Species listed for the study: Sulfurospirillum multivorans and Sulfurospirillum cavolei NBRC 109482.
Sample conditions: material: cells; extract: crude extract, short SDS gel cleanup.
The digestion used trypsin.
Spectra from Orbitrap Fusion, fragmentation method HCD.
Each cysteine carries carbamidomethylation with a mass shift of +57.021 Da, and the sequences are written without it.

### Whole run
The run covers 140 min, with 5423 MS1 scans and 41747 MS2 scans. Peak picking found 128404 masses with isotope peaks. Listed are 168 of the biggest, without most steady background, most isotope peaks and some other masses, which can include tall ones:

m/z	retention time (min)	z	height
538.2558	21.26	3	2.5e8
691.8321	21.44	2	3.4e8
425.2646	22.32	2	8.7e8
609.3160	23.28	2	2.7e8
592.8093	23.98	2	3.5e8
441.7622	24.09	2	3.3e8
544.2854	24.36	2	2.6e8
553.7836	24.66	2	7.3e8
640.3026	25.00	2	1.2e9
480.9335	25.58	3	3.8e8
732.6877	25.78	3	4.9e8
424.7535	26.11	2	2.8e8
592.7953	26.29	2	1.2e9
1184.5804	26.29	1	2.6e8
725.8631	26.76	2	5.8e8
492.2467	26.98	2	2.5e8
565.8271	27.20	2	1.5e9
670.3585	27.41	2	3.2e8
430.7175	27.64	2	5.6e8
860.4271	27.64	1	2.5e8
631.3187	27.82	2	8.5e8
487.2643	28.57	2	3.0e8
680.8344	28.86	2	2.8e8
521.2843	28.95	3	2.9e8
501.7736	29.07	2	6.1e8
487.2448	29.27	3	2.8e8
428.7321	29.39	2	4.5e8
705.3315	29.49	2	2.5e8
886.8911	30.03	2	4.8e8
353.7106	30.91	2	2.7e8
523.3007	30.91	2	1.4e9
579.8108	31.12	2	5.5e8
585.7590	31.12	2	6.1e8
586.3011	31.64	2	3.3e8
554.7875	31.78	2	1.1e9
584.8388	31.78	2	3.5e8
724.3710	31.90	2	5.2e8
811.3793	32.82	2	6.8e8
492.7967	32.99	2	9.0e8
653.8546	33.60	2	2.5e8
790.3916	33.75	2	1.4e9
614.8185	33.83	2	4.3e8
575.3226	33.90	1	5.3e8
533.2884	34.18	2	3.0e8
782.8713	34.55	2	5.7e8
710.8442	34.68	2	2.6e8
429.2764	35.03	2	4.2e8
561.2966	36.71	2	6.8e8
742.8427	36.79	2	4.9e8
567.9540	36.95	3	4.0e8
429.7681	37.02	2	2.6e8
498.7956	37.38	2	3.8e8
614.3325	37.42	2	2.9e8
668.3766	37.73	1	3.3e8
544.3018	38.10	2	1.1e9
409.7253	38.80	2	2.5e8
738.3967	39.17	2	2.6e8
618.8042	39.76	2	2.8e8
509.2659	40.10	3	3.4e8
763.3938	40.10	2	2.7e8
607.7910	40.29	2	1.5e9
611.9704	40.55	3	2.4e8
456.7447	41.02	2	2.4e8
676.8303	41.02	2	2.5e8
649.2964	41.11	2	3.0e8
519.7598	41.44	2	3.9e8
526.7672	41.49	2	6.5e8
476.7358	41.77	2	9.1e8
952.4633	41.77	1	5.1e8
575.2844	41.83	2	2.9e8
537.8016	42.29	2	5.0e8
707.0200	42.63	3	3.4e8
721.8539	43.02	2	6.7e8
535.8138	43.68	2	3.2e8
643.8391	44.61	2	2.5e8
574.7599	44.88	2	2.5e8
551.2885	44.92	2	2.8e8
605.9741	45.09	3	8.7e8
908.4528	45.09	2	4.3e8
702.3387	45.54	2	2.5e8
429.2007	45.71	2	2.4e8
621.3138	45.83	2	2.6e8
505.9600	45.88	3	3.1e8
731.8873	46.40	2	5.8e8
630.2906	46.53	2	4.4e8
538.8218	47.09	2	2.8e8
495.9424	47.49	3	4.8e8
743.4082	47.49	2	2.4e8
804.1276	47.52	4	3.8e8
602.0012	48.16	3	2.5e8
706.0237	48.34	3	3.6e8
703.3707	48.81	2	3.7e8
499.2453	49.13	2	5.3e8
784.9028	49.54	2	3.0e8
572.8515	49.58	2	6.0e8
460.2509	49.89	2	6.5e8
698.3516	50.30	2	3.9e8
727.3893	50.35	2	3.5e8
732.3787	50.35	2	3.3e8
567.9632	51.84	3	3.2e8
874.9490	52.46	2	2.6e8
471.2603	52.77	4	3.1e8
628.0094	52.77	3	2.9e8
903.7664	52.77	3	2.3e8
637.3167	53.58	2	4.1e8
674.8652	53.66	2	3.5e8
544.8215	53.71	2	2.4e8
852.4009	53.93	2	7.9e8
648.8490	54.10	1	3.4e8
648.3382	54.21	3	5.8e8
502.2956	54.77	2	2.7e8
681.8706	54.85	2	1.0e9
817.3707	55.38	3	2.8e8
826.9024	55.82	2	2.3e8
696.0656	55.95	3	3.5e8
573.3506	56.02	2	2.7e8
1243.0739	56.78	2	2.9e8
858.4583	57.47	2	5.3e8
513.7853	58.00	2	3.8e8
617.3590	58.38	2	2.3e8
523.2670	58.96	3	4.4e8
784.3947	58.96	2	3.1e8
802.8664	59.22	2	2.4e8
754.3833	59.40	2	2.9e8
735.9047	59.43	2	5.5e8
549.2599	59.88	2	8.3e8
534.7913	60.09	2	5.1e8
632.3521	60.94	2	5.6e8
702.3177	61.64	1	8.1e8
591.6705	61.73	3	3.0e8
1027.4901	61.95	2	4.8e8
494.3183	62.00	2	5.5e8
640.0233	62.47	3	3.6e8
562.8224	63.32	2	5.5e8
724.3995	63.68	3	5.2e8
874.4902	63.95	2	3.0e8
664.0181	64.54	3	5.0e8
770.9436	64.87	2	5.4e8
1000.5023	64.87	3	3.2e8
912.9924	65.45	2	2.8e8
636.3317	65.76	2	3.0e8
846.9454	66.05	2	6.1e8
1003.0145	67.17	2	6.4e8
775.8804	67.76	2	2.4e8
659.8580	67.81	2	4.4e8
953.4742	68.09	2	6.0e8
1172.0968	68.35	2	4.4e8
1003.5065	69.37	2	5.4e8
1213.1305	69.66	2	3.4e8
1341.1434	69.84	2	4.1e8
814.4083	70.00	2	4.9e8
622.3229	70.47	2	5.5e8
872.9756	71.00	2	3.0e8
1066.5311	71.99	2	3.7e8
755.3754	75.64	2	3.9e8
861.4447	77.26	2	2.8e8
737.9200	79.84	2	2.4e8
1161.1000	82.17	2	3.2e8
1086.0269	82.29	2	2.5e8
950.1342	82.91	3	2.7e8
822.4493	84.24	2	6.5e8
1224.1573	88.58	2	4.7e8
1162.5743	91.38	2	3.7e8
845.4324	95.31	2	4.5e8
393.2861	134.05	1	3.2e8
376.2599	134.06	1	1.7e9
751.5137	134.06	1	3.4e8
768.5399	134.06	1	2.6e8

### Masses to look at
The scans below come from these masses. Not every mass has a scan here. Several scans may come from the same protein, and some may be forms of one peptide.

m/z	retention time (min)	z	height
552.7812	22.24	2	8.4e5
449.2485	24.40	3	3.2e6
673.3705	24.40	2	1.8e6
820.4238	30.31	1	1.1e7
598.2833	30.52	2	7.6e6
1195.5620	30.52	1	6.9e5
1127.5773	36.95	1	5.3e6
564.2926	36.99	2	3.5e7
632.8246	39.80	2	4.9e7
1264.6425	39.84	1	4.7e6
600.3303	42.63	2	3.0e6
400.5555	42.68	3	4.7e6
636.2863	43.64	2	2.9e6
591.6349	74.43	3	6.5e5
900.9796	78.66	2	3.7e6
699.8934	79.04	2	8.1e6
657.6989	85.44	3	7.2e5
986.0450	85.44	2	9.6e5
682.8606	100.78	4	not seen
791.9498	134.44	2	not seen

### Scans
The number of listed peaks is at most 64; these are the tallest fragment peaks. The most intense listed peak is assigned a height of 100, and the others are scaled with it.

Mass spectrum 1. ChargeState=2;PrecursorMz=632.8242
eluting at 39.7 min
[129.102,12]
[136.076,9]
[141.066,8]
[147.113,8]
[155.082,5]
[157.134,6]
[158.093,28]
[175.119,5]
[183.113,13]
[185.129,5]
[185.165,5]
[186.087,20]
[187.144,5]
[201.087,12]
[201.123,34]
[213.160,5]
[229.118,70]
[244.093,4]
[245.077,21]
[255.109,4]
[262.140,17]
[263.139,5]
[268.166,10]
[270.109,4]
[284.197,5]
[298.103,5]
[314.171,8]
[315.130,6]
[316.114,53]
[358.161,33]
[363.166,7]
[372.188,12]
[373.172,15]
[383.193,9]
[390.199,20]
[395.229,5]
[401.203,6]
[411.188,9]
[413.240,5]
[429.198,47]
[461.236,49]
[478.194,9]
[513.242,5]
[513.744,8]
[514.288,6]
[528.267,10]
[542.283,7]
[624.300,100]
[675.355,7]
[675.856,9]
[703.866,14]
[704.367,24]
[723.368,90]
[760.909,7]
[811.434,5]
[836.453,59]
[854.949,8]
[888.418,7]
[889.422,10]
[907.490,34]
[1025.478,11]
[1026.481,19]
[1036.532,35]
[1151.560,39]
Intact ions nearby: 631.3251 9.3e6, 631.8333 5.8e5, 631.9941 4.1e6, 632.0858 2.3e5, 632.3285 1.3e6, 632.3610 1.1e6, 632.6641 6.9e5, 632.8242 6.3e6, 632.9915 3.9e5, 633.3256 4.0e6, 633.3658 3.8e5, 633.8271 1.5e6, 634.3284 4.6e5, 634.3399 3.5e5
First choice: IDEALVYAQDK
Assignment confidence: firm
Peak annotations: y1 +K = 147.113, y2 +D = 262.140, y3 +Q = 390.199, y4 +A = 461.236, y5 +Y = 624.300, y6 +V = 723.368, y7 +L = 836.453, y8 +A = 907.490, y9 +E = 1036.532, y10 +D = 1151.560, b2 +ID = 229.118, b3 +E = 358.161, b4 +A = 429.198, b5 +L = 542.283, y1-H2O = 129.102, y3-H2O = 372.188, y3-NH3 = 373.172, b4-H2O = 411.188, a2 = 201.123, a4 = 401.203, a5 = 514.288, int AL-CO = 157.134, int AL = 185.129, int LV-CO = 185.165, int EA = 201.087, int LV = 213.160, int QD = 244.093, int DE = 245.077, int VY = 263.139, int ALV = 284.197, int DEA-H2O = 298.103, int EAL = 314.171, int AQD = 315.130, int DEA = 316.114, int YAQ = 363.166, int EALV = 413.240, int YAQD = 478.194, Imm-Y = 136.076

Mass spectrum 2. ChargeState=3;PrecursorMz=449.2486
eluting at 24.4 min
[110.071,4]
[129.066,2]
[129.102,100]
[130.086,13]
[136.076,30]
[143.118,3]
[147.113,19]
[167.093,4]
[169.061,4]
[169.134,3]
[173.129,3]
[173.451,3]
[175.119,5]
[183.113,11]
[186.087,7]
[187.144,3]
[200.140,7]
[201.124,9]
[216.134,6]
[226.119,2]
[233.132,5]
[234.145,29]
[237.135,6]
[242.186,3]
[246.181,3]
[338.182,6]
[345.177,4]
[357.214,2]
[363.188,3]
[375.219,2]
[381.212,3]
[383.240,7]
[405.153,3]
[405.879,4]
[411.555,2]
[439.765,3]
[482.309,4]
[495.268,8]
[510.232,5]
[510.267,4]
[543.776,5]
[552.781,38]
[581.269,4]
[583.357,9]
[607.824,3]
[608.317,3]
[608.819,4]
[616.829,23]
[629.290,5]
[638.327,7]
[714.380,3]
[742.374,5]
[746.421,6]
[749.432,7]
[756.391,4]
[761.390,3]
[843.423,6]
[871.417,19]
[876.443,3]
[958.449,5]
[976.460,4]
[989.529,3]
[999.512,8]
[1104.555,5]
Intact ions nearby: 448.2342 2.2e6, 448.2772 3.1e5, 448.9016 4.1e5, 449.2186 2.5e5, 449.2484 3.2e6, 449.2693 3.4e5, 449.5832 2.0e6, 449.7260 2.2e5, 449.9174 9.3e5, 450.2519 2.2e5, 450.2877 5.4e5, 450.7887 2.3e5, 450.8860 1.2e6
First choice: LKDIDREIESK
Assignment confidence: firm
Peak annotations: y1 +K = 147.113, y2 +S = 234.145, y3 +E = 363.188, y6²⁺ +REI = 381.212, y7 +D = 876.443, y8 +I = 989.529, y8²⁺ = 495.268, y9 +D = 1104.555, y9²⁺ = 552.781, y10²⁺ +K = 616.829, y10³⁺ = 411.555, b2 +LK = 242.186, b3 +D = 357.214, y1-H2O = 129.102, y1-NH3 = 130.086, y2-H2O = 216.134, y3-H2O = 345.177, y9-H2O²⁺ = 543.776, y10-H2O²⁺ = 607.824, y10-NH3²⁺ = 608.317, y10-NH3²⁺ isotope = 608.819

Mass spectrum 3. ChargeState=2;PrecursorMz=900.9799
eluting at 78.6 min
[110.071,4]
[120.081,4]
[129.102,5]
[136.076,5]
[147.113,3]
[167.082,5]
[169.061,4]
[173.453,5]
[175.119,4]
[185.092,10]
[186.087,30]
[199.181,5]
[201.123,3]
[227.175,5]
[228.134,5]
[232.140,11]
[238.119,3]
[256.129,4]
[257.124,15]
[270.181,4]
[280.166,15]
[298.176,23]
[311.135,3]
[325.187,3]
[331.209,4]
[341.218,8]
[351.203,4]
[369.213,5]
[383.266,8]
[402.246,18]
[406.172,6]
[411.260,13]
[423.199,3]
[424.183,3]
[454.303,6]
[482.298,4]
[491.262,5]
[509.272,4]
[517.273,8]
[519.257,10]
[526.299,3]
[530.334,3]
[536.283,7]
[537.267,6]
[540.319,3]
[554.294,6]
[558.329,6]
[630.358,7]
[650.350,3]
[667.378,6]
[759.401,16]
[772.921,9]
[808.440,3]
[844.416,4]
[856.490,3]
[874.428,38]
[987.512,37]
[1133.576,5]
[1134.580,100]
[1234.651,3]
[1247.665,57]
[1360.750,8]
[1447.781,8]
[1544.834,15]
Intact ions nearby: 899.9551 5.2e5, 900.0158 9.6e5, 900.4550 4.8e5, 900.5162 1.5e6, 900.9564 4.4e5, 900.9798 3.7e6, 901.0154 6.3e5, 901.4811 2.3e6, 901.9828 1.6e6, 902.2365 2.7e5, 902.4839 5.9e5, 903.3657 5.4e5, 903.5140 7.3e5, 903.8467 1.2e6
First choice: ANAPSIIFIDEIDAVGR
Assignment confidence: firm
Peak annotations: y1 +R = 175.119, y2 +G = 232.140, y3 +V = 331.209, y4 +A = 402.246, y5 +D = 517.273, y6 +I = 630.358, y7 +E = 759.401, y8 +D = 874.428, y9 +I = 987.512, y10 +F = 1134.580, y11 +I = 1247.665, y12 +I = 1360.750, y13 +S = 1447.781, y14 +P = 1544.834, y14²⁺ = 772.921, y15²⁺ +A = 808.440, b2 +AN = 186.087, b3 +A = 257.124, b6 +PSI = 554.294, b7 +I = 667.378, b2-NH3 = 169.061, b5-H2O = 423.199, b5-NH3 = 424.183, b6-H2O = 536.283, b6-NH3 = 537.267, b7-NH3 = 650.350, a6 = 526.299, int PS-H2O = 167.082, int PS = 185.092, int II-CO = 199.181, int SI = 201.123, int II = 227.175, int AVG = 228.134, int APS-H2O = 238.119, int APS = 256.129, int PSI-H2O = 280.166, int PSI = 298.176, int APSI = 369.213, int PSII = 411.260, int PSIIF = 558.329, Imm-F = 120.081

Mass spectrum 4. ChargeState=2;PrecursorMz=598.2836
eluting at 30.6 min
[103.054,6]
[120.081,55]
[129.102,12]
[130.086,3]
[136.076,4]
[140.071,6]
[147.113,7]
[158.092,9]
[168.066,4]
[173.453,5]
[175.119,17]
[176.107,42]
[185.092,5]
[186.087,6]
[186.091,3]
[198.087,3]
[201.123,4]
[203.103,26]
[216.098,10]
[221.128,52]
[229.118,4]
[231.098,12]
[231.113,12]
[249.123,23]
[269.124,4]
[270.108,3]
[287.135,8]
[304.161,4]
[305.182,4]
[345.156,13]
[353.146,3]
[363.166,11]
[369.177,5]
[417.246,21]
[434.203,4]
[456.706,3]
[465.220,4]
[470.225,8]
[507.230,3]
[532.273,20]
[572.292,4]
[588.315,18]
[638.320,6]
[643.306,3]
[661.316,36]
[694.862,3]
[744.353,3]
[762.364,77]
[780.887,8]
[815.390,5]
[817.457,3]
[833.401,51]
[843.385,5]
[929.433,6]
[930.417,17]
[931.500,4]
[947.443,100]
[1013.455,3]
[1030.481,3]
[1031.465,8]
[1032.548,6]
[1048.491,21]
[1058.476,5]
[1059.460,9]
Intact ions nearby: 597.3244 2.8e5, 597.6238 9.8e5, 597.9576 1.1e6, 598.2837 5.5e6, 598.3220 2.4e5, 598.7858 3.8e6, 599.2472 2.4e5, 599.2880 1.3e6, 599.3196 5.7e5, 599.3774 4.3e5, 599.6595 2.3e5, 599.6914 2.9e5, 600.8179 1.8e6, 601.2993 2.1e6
First choice: FTNATEDLER
Assignment confidence: firm
Peak annotations: y1 +R = 175.119, y2 +E = 304.161, y3 +L = 417.246, y4 +D = 532.273, y5 +E = 661.316, y6 +T = 762.364, y7 +A = 833.401, y8 +N = 947.443, y9 +T = 1048.491, b2 +FT = 249.123, b3 +N = 363.166, b4 +A = 434.203, y1-NH3 = 158.092, y2-NH3 = 287.135, y5-H2O = 643.306, y6-H2O = 744.353, y7-H2O = 815.390, y8-H2O = 929.433, y8-NH3 = 930.417, y8-H2O²⁺ = 465.220, y9-H2O = 1030.481, y9-NH3 = 1031.465, b2-H2O = 231.113, b3-H2O = 345.156, a2 = 221.128, int NA = 186.087, int TN-H2O = 198.087, int DL-CO = 201.123, int TE-CO = 203.103, int TN = 216.098, int DL = 229.118, int TE = 231.098, Imm-F = 120.081

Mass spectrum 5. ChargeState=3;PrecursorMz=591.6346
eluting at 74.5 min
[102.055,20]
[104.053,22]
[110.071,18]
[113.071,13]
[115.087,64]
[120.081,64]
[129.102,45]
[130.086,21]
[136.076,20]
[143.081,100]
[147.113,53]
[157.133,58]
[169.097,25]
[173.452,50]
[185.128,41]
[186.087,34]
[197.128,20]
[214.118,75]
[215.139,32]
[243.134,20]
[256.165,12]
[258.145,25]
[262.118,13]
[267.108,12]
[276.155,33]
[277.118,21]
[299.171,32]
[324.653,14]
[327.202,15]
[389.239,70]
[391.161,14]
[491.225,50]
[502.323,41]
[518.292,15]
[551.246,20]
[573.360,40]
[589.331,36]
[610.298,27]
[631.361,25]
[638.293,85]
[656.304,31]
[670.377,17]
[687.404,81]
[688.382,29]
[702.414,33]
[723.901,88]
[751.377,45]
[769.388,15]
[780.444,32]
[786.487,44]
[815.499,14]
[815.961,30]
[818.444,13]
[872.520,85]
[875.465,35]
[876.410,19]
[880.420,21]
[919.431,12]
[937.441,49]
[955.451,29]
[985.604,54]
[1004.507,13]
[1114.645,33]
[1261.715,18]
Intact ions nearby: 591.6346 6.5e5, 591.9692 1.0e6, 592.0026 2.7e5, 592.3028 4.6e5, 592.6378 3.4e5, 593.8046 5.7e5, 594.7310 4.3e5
First choice: ELEHFLEGMNAILEK
Assignment confidence: firm
Peak annotations: y1 +K = 147.113, y2 +E = 276.155, y3 +L = 389.239, y4 +I = 502.323, y5 +A = 573.360, y6 +N = 687.404, y7 +M = 818.444, y8 +G = 875.465, y9 +E = 1004.507, b2 +EL = 243.134, b5 +EHF = 656.304, b6 +L = 769.388, b8 +EG = 955.451, y1-H2O = 129.102, y1-NH3 = 130.086, y2-H2O = 258.145, y6-NH3 = 670.377, b4-H2O = 491.225, b5-H2O = 638.293, b6-H2O = 751.377, b7-H2O = 880.420, b8-H2O = 937.441, a1 = 102.055, a2 = 215.139, int AI-CO = 157.133, int AI = 185.128, int NA = 186.087, int EH = 267.108, int NAI = 299.171, Imm-M = 104.053, Imm-H = 110.071, Imm-F = 120.081
Likely co-fragmented peptide: AAALANFELGLLAENKK/3 at m/z 591.67, with b2 = 143.081, b3 = 214.118, b4 = 327.202, y4 = 518.292, y5 = 589.331, y6 = 702.414, y7 = 815.499, y8 = 872.520, y9 = 985.604, y10 = 1114.645, y11 = 1261.715

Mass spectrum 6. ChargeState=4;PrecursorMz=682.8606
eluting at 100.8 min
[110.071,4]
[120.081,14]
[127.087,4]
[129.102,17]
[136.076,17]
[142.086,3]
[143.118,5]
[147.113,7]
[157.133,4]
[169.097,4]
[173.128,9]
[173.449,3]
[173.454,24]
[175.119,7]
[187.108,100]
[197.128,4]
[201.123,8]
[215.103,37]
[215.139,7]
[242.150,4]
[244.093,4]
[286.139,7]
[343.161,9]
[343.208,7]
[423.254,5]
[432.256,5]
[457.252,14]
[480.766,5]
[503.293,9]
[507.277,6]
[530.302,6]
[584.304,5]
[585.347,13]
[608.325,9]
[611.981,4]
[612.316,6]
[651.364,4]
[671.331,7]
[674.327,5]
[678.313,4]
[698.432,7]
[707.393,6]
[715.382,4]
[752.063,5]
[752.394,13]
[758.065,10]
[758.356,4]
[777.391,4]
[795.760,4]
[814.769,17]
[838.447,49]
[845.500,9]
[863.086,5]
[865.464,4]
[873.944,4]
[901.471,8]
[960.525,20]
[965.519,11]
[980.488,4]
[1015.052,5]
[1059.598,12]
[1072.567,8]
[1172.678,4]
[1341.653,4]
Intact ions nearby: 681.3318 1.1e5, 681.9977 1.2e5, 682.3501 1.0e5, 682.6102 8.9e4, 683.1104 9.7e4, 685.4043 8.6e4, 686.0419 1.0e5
First choice: DVAGIQDVKEELEEIVDFLKNPAR with an M+1 precursor
Assignment confidence: firm
Peak annotations: y1 +R = 175.119, y3 +PA = 343.208, y4 +N = 457.252, y5 +K = 585.347, y6 +L = 698.432, y7 +F = 845.500, y7²⁺ = 423.254, y8 +D = 960.525, y8²⁺ = 480.766, y9 +V = 1059.598, y9²⁺ = 530.302, y10 +I = 1172.678, y11²⁺ +E = 651.364, y15²⁺ = 901.471, y16²⁺ +K = 965.519, y17²⁺ +V = 1015.052, y18²⁺ +D = 1072.567, y18³⁺ = 715.382, y19³⁺ +Q = 758.065, y21³⁺ +GI = 814.769, y22³⁺ +A = 838.447, b2 +DV = 215.103, b3 +A = 286.139, b4 +G = 343.161, b6 +IQ = 584.304, a2 = 187.108, int PA = 169.097, int IQ = 242.150, int QD = 244.093, Imm-F = 120.081

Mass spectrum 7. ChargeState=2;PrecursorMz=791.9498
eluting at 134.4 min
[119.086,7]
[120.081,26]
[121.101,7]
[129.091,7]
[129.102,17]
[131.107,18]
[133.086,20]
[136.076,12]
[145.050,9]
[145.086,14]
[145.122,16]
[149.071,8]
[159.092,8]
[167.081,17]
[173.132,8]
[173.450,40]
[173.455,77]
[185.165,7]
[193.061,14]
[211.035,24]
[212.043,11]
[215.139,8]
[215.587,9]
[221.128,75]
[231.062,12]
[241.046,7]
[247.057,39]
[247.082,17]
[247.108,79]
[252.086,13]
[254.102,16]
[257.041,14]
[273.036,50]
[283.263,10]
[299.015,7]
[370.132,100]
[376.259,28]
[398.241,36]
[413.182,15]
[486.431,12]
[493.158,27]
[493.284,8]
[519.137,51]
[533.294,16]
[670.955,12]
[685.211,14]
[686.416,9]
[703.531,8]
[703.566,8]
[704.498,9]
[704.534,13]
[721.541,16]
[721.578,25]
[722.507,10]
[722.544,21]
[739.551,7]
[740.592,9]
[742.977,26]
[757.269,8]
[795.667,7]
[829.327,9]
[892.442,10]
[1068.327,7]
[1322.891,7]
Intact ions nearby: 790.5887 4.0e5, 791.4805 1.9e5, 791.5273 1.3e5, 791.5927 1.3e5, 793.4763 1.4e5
First choice: no reliable match

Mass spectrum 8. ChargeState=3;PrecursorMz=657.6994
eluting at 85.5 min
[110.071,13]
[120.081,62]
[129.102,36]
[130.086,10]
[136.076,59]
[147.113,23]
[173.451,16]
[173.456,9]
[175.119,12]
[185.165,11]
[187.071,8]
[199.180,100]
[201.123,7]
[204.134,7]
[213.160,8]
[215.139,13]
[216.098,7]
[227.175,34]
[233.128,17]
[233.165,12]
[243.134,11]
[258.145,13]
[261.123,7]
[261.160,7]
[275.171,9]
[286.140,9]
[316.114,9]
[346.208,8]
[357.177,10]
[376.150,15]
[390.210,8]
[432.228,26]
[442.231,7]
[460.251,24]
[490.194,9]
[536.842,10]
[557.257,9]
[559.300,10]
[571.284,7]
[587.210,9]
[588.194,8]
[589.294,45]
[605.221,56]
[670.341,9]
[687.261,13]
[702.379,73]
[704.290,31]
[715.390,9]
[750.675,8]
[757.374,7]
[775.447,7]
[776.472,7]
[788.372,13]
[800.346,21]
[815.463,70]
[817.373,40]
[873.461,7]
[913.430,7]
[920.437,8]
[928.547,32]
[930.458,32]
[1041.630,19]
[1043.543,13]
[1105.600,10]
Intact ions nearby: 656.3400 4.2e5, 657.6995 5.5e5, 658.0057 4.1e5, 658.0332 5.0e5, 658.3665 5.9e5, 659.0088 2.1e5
First choice: LIPYDNDVLIILENAQK
Assignment confidence: firm
Peak annotations: y1 +K = 147.113, y2 +Q = 275.171, y3 +A = 346.208, y4 +N = 460.251, y5 +E = 589.294, y6 +L = 702.379, y7 +I = 815.463, y8 +I = 928.547, y9 +L = 1041.630, b2 +LI = 227.175, b8 = 930.458, b9 +L = 1043.543, y1-H2O = 129.102, y1-NH3 = 130.086, y2-NH3 = 258.145, y5-H2O = 571.284, b8-NH3 = 913.430, a2 = 199.180, int VL-CO = 185.165, int VL = 213.160, int LE-CO = 215.139, int PY-CO = 233.128, int LE = 243.134, int PY = 261.123, int LEN = 357.177, int PYD = 376.150, int NDVL = 442.231, int PYDN = 490.194, int PYDND = 605.221, int PYDNDV = 704.290, Imm-Y = 136.076

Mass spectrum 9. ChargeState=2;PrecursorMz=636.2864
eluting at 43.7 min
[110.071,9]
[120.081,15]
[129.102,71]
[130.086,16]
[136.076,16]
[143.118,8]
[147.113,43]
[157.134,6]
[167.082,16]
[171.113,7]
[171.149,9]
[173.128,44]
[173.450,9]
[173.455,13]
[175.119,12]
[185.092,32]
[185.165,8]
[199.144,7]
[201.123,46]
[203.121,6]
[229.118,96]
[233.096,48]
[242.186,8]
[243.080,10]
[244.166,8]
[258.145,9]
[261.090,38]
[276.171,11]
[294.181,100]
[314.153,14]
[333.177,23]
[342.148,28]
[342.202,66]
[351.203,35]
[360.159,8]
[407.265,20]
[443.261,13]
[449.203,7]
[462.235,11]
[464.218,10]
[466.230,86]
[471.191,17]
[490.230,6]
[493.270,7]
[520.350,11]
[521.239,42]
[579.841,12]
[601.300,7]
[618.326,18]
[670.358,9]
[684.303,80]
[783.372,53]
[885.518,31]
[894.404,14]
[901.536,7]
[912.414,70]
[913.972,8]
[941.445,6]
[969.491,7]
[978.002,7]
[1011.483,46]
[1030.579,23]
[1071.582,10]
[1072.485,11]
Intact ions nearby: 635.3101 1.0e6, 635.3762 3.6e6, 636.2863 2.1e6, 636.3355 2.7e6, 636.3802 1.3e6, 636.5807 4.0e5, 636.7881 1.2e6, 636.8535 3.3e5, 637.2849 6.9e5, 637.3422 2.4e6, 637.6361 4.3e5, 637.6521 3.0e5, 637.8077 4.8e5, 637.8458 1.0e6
First choice: EMVEVYGMGEK
Assignment confidence: firm
Peak annotations: y1 +K = 147.113, y3 +GE = 333.177, y4 +M = 464.218, y5 +G = 521.239, y6 +Y = 684.303, y7 +V = 783.372, y8 +E = 912.414, y9 +V = 1011.483, b2 +EM = 261.090, b3 +V = 360.159, y1-H2O = 129.102, y1-NH3 = 130.086, y2-H2O = 258.145, y8-H2O = 894.404, b2-H2O = 243.080, b3-H2O = 342.148, b4-H2O = 471.191, a2 = 233.096, int EVYG = 449.203, Imm-Y = 136.076

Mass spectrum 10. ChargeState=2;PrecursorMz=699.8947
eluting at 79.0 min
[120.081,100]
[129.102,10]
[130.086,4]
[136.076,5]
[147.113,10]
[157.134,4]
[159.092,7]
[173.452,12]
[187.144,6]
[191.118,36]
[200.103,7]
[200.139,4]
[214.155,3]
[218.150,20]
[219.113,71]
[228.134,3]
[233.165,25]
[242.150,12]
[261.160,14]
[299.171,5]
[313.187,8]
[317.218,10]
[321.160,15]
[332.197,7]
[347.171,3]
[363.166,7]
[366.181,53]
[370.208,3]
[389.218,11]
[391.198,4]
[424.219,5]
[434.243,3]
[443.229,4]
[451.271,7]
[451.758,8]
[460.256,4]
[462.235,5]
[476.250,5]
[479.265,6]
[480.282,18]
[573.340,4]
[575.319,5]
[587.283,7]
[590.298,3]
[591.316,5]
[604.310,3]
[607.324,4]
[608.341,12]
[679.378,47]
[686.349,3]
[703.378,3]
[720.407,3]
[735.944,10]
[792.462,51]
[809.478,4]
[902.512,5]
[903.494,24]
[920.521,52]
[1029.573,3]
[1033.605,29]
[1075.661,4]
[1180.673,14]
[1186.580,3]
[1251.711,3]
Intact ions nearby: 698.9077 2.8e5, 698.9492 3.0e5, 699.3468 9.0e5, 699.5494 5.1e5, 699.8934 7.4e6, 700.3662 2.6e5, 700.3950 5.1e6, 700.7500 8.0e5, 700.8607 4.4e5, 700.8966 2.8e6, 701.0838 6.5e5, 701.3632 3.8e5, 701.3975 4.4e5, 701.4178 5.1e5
First choice: FAFLQLAQYVAK
Assignment confidence: firm
Peak annotations: y1 +K = 147.113, y2 +A = 218.150, y3 +V = 317.218, y4 +Y = 480.282, y5 +Q = 608.341, y6 +A = 679.378, y7 +L = 792.462, y8 +Q = 920.521, y9 +L = 1033.605, y10 +F = 1180.673, y11 +A = 1251.711, b2 +FA = 219.113, b3 +F = 366.181, b4 +L = 479.265, b5 +Q = 607.324, b6 +L = 720.407, y1-H2O = 129.102, y1-NH3 = 130.086, y2-H2O = 200.139, y5-NH3 = 591.316, y8-NH3 = 903.494, b5-NH3 = 590.298, b6-NH3 = 703.378, a2 = 191.118, a4 = 451.271, int AQ = 200.103, int LQ-CO = 214.155, int FL-CO = 233.165, int LQ = 242.150, int FL = 261.160, int QLA = 313.187, int AFL = 332.197, int AQY = 363.166, int FLQ = 389.218, int QYV = 391.198, int AFLQ = 460.256, int AQYV = 462.235, int LAQY = 476.250, Imm-F = 120.081, Imm-Y = 136.076

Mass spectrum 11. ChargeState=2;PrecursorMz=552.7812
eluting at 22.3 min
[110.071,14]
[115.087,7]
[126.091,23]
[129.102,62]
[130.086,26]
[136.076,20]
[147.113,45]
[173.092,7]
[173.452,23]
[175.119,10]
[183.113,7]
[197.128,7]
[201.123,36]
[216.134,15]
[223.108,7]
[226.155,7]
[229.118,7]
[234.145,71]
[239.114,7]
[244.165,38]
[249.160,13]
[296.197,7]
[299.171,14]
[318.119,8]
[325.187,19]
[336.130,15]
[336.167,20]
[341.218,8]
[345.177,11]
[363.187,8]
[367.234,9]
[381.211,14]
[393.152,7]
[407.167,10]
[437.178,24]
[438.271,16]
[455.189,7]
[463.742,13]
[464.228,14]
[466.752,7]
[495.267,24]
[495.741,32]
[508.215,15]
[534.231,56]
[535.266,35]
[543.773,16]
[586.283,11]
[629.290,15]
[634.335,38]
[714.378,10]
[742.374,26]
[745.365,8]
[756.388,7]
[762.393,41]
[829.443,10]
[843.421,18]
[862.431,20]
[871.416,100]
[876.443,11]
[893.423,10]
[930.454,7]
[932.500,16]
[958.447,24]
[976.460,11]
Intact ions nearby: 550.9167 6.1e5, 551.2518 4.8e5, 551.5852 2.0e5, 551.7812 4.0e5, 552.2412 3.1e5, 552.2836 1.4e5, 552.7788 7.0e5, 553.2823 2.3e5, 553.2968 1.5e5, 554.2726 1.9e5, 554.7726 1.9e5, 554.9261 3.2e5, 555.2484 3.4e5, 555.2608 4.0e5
Relative to scan 2, this peptide measures about 241.18 Da lighter. The peaks in common include scan 2's y1, y2, y3, y6²⁺, y7 and y8²⁺.
First choice: DIDREIESK
Assignment confidence: firm
Peak annotations: y1 +K = 147.113, y2 +S = 234.145, y3 +E = 363.187, y6²⁺ +REI = 381.211, y7 +D = 876.443, y8²⁺ +I = 495.267, b2 +DI = 229.118, b5 +DRE = 629.290, b6 +I = 742.374, b7 +E = 871.416, b8 +S = 958.447, y1-H2O = 129.102, y1-NH3 = 130.086, y2-H2O = 216.134, y3-H2O = 345.177, a2 = 201.123, a6 = 714.378, a7 = 843.421, a8 = 930.454, prec-H2O²⁺ = 543.773

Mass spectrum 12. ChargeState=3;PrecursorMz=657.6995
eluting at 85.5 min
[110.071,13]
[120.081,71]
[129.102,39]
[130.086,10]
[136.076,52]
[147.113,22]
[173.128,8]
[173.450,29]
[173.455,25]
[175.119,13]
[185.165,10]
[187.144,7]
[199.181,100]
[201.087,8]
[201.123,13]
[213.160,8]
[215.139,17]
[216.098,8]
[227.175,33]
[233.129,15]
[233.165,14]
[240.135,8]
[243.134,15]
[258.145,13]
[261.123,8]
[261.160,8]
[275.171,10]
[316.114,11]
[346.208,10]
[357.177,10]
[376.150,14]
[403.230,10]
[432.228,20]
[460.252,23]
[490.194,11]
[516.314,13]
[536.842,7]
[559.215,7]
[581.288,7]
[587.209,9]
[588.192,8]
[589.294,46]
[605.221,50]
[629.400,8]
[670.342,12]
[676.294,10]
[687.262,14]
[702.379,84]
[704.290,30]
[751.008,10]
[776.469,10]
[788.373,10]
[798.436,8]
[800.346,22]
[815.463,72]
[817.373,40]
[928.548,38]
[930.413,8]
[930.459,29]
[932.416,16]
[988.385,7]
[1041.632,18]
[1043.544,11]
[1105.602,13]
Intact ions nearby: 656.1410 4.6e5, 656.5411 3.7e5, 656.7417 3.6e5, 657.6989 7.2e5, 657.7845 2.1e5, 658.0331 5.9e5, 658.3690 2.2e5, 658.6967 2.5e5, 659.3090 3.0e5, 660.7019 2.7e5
The same precursor as scan 8 and at about the same time. Shared peaks include that scan's y2, y3, y4, y5, y6, y7, y8 and y9.
First choice: LIPYDNDVLIILENAQK
Assignment confidence: firm
Peak annotations: y1 +K = 147.113, y2 +Q = 275.171, y3 +A = 346.208, y4 +N = 460.252, y5 +E = 589.294, y6 +L = 702.379, y7 +I = 815.463, y8 +I = 928.548, y9 +L = 1041.632, b2 +LI = 227.175, b8 = 930.459, b9 +L = 1043.544, y1-H2O = 129.102, y1-NH3 = 130.086, y2-NH3 = 258.145, y7-NH3 = 798.436, a2 = 199.181, int VL-CO = 185.165, int VL = 213.160, int LE-CO = 215.139, int PY-CO = 233.129, int LE = 243.134, int PY = 261.123, int LEN = 357.177, int PYD = 376.150, int PYDN = 490.194, int PYDND = 605.221, int PYDNDV = 704.290, Imm-Y = 136.076

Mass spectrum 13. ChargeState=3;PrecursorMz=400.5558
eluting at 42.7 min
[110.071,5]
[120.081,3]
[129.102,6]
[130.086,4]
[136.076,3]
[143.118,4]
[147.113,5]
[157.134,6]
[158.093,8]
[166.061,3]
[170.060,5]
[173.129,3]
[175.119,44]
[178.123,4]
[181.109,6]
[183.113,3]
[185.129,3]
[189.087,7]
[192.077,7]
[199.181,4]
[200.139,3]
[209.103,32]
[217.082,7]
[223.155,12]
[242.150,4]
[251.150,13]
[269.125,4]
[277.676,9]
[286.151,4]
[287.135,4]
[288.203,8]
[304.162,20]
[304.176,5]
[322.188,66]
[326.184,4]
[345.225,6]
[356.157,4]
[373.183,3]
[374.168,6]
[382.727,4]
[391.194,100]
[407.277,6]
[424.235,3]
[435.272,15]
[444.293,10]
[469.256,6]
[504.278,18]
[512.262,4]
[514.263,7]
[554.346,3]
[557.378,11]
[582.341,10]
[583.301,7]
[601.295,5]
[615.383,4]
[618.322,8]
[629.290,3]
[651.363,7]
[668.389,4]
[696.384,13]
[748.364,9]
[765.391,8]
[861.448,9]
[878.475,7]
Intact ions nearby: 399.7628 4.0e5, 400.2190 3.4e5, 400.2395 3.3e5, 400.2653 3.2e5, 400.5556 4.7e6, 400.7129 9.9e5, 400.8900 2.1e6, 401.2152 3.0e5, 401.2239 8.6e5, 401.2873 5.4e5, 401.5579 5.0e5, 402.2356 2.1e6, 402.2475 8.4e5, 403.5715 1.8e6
First choice: IAHIFNISER
Assignment confidence: firm
Peak annotations: y1 +R = 175.119, y2 +E = 304.162, y3 +S = 391.194, y4 +I = 504.278, y5 +N = 618.322, y6 +F = 765.391, y7 +I = 878.475, b2 +IA = 185.129, b3 +H = 322.188, b4 +I = 435.272, b5 +F = 582.341, b6 +N = 696.384, y1-NH3 = 158.093, y2-H2O = 286.151, y2-NH3 = 287.135, y3-H2O = 373.183, y3-NH3 = 374.168, y5-NH3 = 601.295, y6-NH3 = 748.364, y7-NH3 = 861.448, b3-H2O = 304.176, a2 = 157.134, a4 = 407.277, a5 = 554.346, a6 = 668.389, int AH-CO = 181.109, int SE-CO = 189.087, int AH = 209.103, int SE = 217.082, int HI-CO = 223.155, int HI = 251.150, int AHIF = 469.256, int HIFN = 512.262, Imm-H = 110.071, Imm-F = 120.081
Likely co-fragmented peptide: AGILVGIR/2 at m/z 399.76, with b3 = 242.150, y2 = 288.203, y3 = 345.225, y4 = 444.293, y5 = 557.378

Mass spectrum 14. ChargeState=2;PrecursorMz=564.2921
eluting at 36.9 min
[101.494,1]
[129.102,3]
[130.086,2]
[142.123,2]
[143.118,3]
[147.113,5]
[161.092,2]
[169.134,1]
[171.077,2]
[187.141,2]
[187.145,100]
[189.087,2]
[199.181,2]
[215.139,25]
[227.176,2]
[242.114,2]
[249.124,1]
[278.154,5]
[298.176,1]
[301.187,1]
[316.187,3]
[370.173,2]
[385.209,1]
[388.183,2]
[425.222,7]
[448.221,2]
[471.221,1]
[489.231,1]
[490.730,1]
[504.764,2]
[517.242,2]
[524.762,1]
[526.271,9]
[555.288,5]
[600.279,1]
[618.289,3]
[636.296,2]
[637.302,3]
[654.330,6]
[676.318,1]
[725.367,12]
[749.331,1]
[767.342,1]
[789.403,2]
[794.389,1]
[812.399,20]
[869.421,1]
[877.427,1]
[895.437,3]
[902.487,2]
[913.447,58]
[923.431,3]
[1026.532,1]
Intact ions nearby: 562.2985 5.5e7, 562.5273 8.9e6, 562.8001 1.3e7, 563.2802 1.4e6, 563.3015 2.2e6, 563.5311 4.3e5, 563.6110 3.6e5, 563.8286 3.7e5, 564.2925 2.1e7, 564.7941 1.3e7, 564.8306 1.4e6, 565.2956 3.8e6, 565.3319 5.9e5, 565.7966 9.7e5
First choice: TLTSAQTFMK
Assignment confidence: firm
Peak annotations: y1 +K = 147.113, y2 +M = 278.154, y3 +F = 425.222, y4 +T = 526.271, y5 +Q = 654.330, y6 +A = 725.367, y7 +S = 812.399, y8 +T = 913.447, y9 +L = 1026.532, b2 +TL = 215.139, b3 +T = 316.187, y1-H2O = 129.102, y1-NH3 = 130.086, y5-NH3 = 637.302, y7-H2O = 794.389, y8-H2O = 895.437, y8-H2O²⁺ = 448.221, y9-H2O²⁺ = 504.764, b3-H2O = 298.176, b4-H2O = 385.209, a2 = 187.145, prec-H2O²⁺ = 555.288, int TS-CO = 161.092, int TS-H2O = 171.077, int TS = 189.087, int TF = 249.124, int TSAQ = 388.183

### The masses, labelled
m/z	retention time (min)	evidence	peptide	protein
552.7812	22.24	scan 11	DIDREIESK	ATP-dependent zinc metalloproteinase (A0AA86ALC9)
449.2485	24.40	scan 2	LKDIDREIESK	ATP-dependent zinc metalloproteinase (A0AA86ALC9)
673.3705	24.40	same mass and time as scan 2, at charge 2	LKDIDREIESK	ATP-dependent zinc metalloproteinase (A0AA86ALC9)
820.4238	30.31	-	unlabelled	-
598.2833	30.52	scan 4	FTNATEDLER	ATP-dependent zinc metalloproteinase (A0AA86ALC9)
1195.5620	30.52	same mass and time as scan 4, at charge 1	FTNATEDLER	ATP-dependent zinc metalloproteinase (A0AA86ALC9)
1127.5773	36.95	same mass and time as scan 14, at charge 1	TLTSAQTFMK	NosL family protein (A0AA86ARI7)
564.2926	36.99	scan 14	TLTSAQTFMK	NosL family protein (A0AA86ARI7)
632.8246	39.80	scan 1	IDEALVYAQDK	NosL family protein (A0AA86ARI7)
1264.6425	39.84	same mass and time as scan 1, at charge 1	IDEALVYAQDK	NosL family protein (A0AA86ARI7)
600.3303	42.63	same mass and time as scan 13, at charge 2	IAHIFNISER	TerB family tellurite resistance protein (A0AA86AKX7)
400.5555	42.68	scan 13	IAHIFNISER	TerB family tellurite resistance protein (A0AA86AKX7)
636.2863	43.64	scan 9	EMVEVYGMGEK	ATP-dependent zinc metalloproteinase (A0AA86ALC9)
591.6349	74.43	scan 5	ELEHFLEGMNAILEK	ATP-dependent zinc metalloproteinase (A0AA86ALC9)
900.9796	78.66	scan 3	ANAPSIIFIDEIDAVGR	ATP-dependent zinc metalloproteinase (A0AA86ALC9)
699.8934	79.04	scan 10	FAFLQLAQYVAK	TerB family tellurite resistance protein (A0AA86AKX7)
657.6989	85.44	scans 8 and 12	LIPYDNDVLIILENAQK	ATP-dependent zinc metalloproteinase (A0AA86ALC9)
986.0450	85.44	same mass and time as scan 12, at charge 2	LIPYDNDVLIILENAQK	ATP-dependent zinc metalloproteinase (A0AA86ALC9)
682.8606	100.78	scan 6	DVAGIQDVKEELEEIVDFLKNPAR with an M+1 precursor	ATP-dependent zinc metalloproteinase (A0AA86ALC9)
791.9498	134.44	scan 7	unlabelled	-

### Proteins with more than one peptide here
- Scans 1 and 14: 2 peptides of NosL family protein (SMUL_3232, A0AA86ARI7). These scans cover residues 319-328 and 341-351 of its 351 residues.
- Scans 2, 3, 4, 5, 6, 8, 9, 11 and 12: 8 peptides of ATP-dependent zinc metalloproteinase (SMUL_1694, A0AA86ALC9). These scans cover residues 156-179, 245-261, 436-446, 471-480 and 487-529 of its 553 residues.
- Scans 10 and 13: 2 peptides of TerB family tellurite resistance protein (SMUL_1419, A0AA86AKX7). These scans cover residues 12-23 and 98-107 of its 132 residues.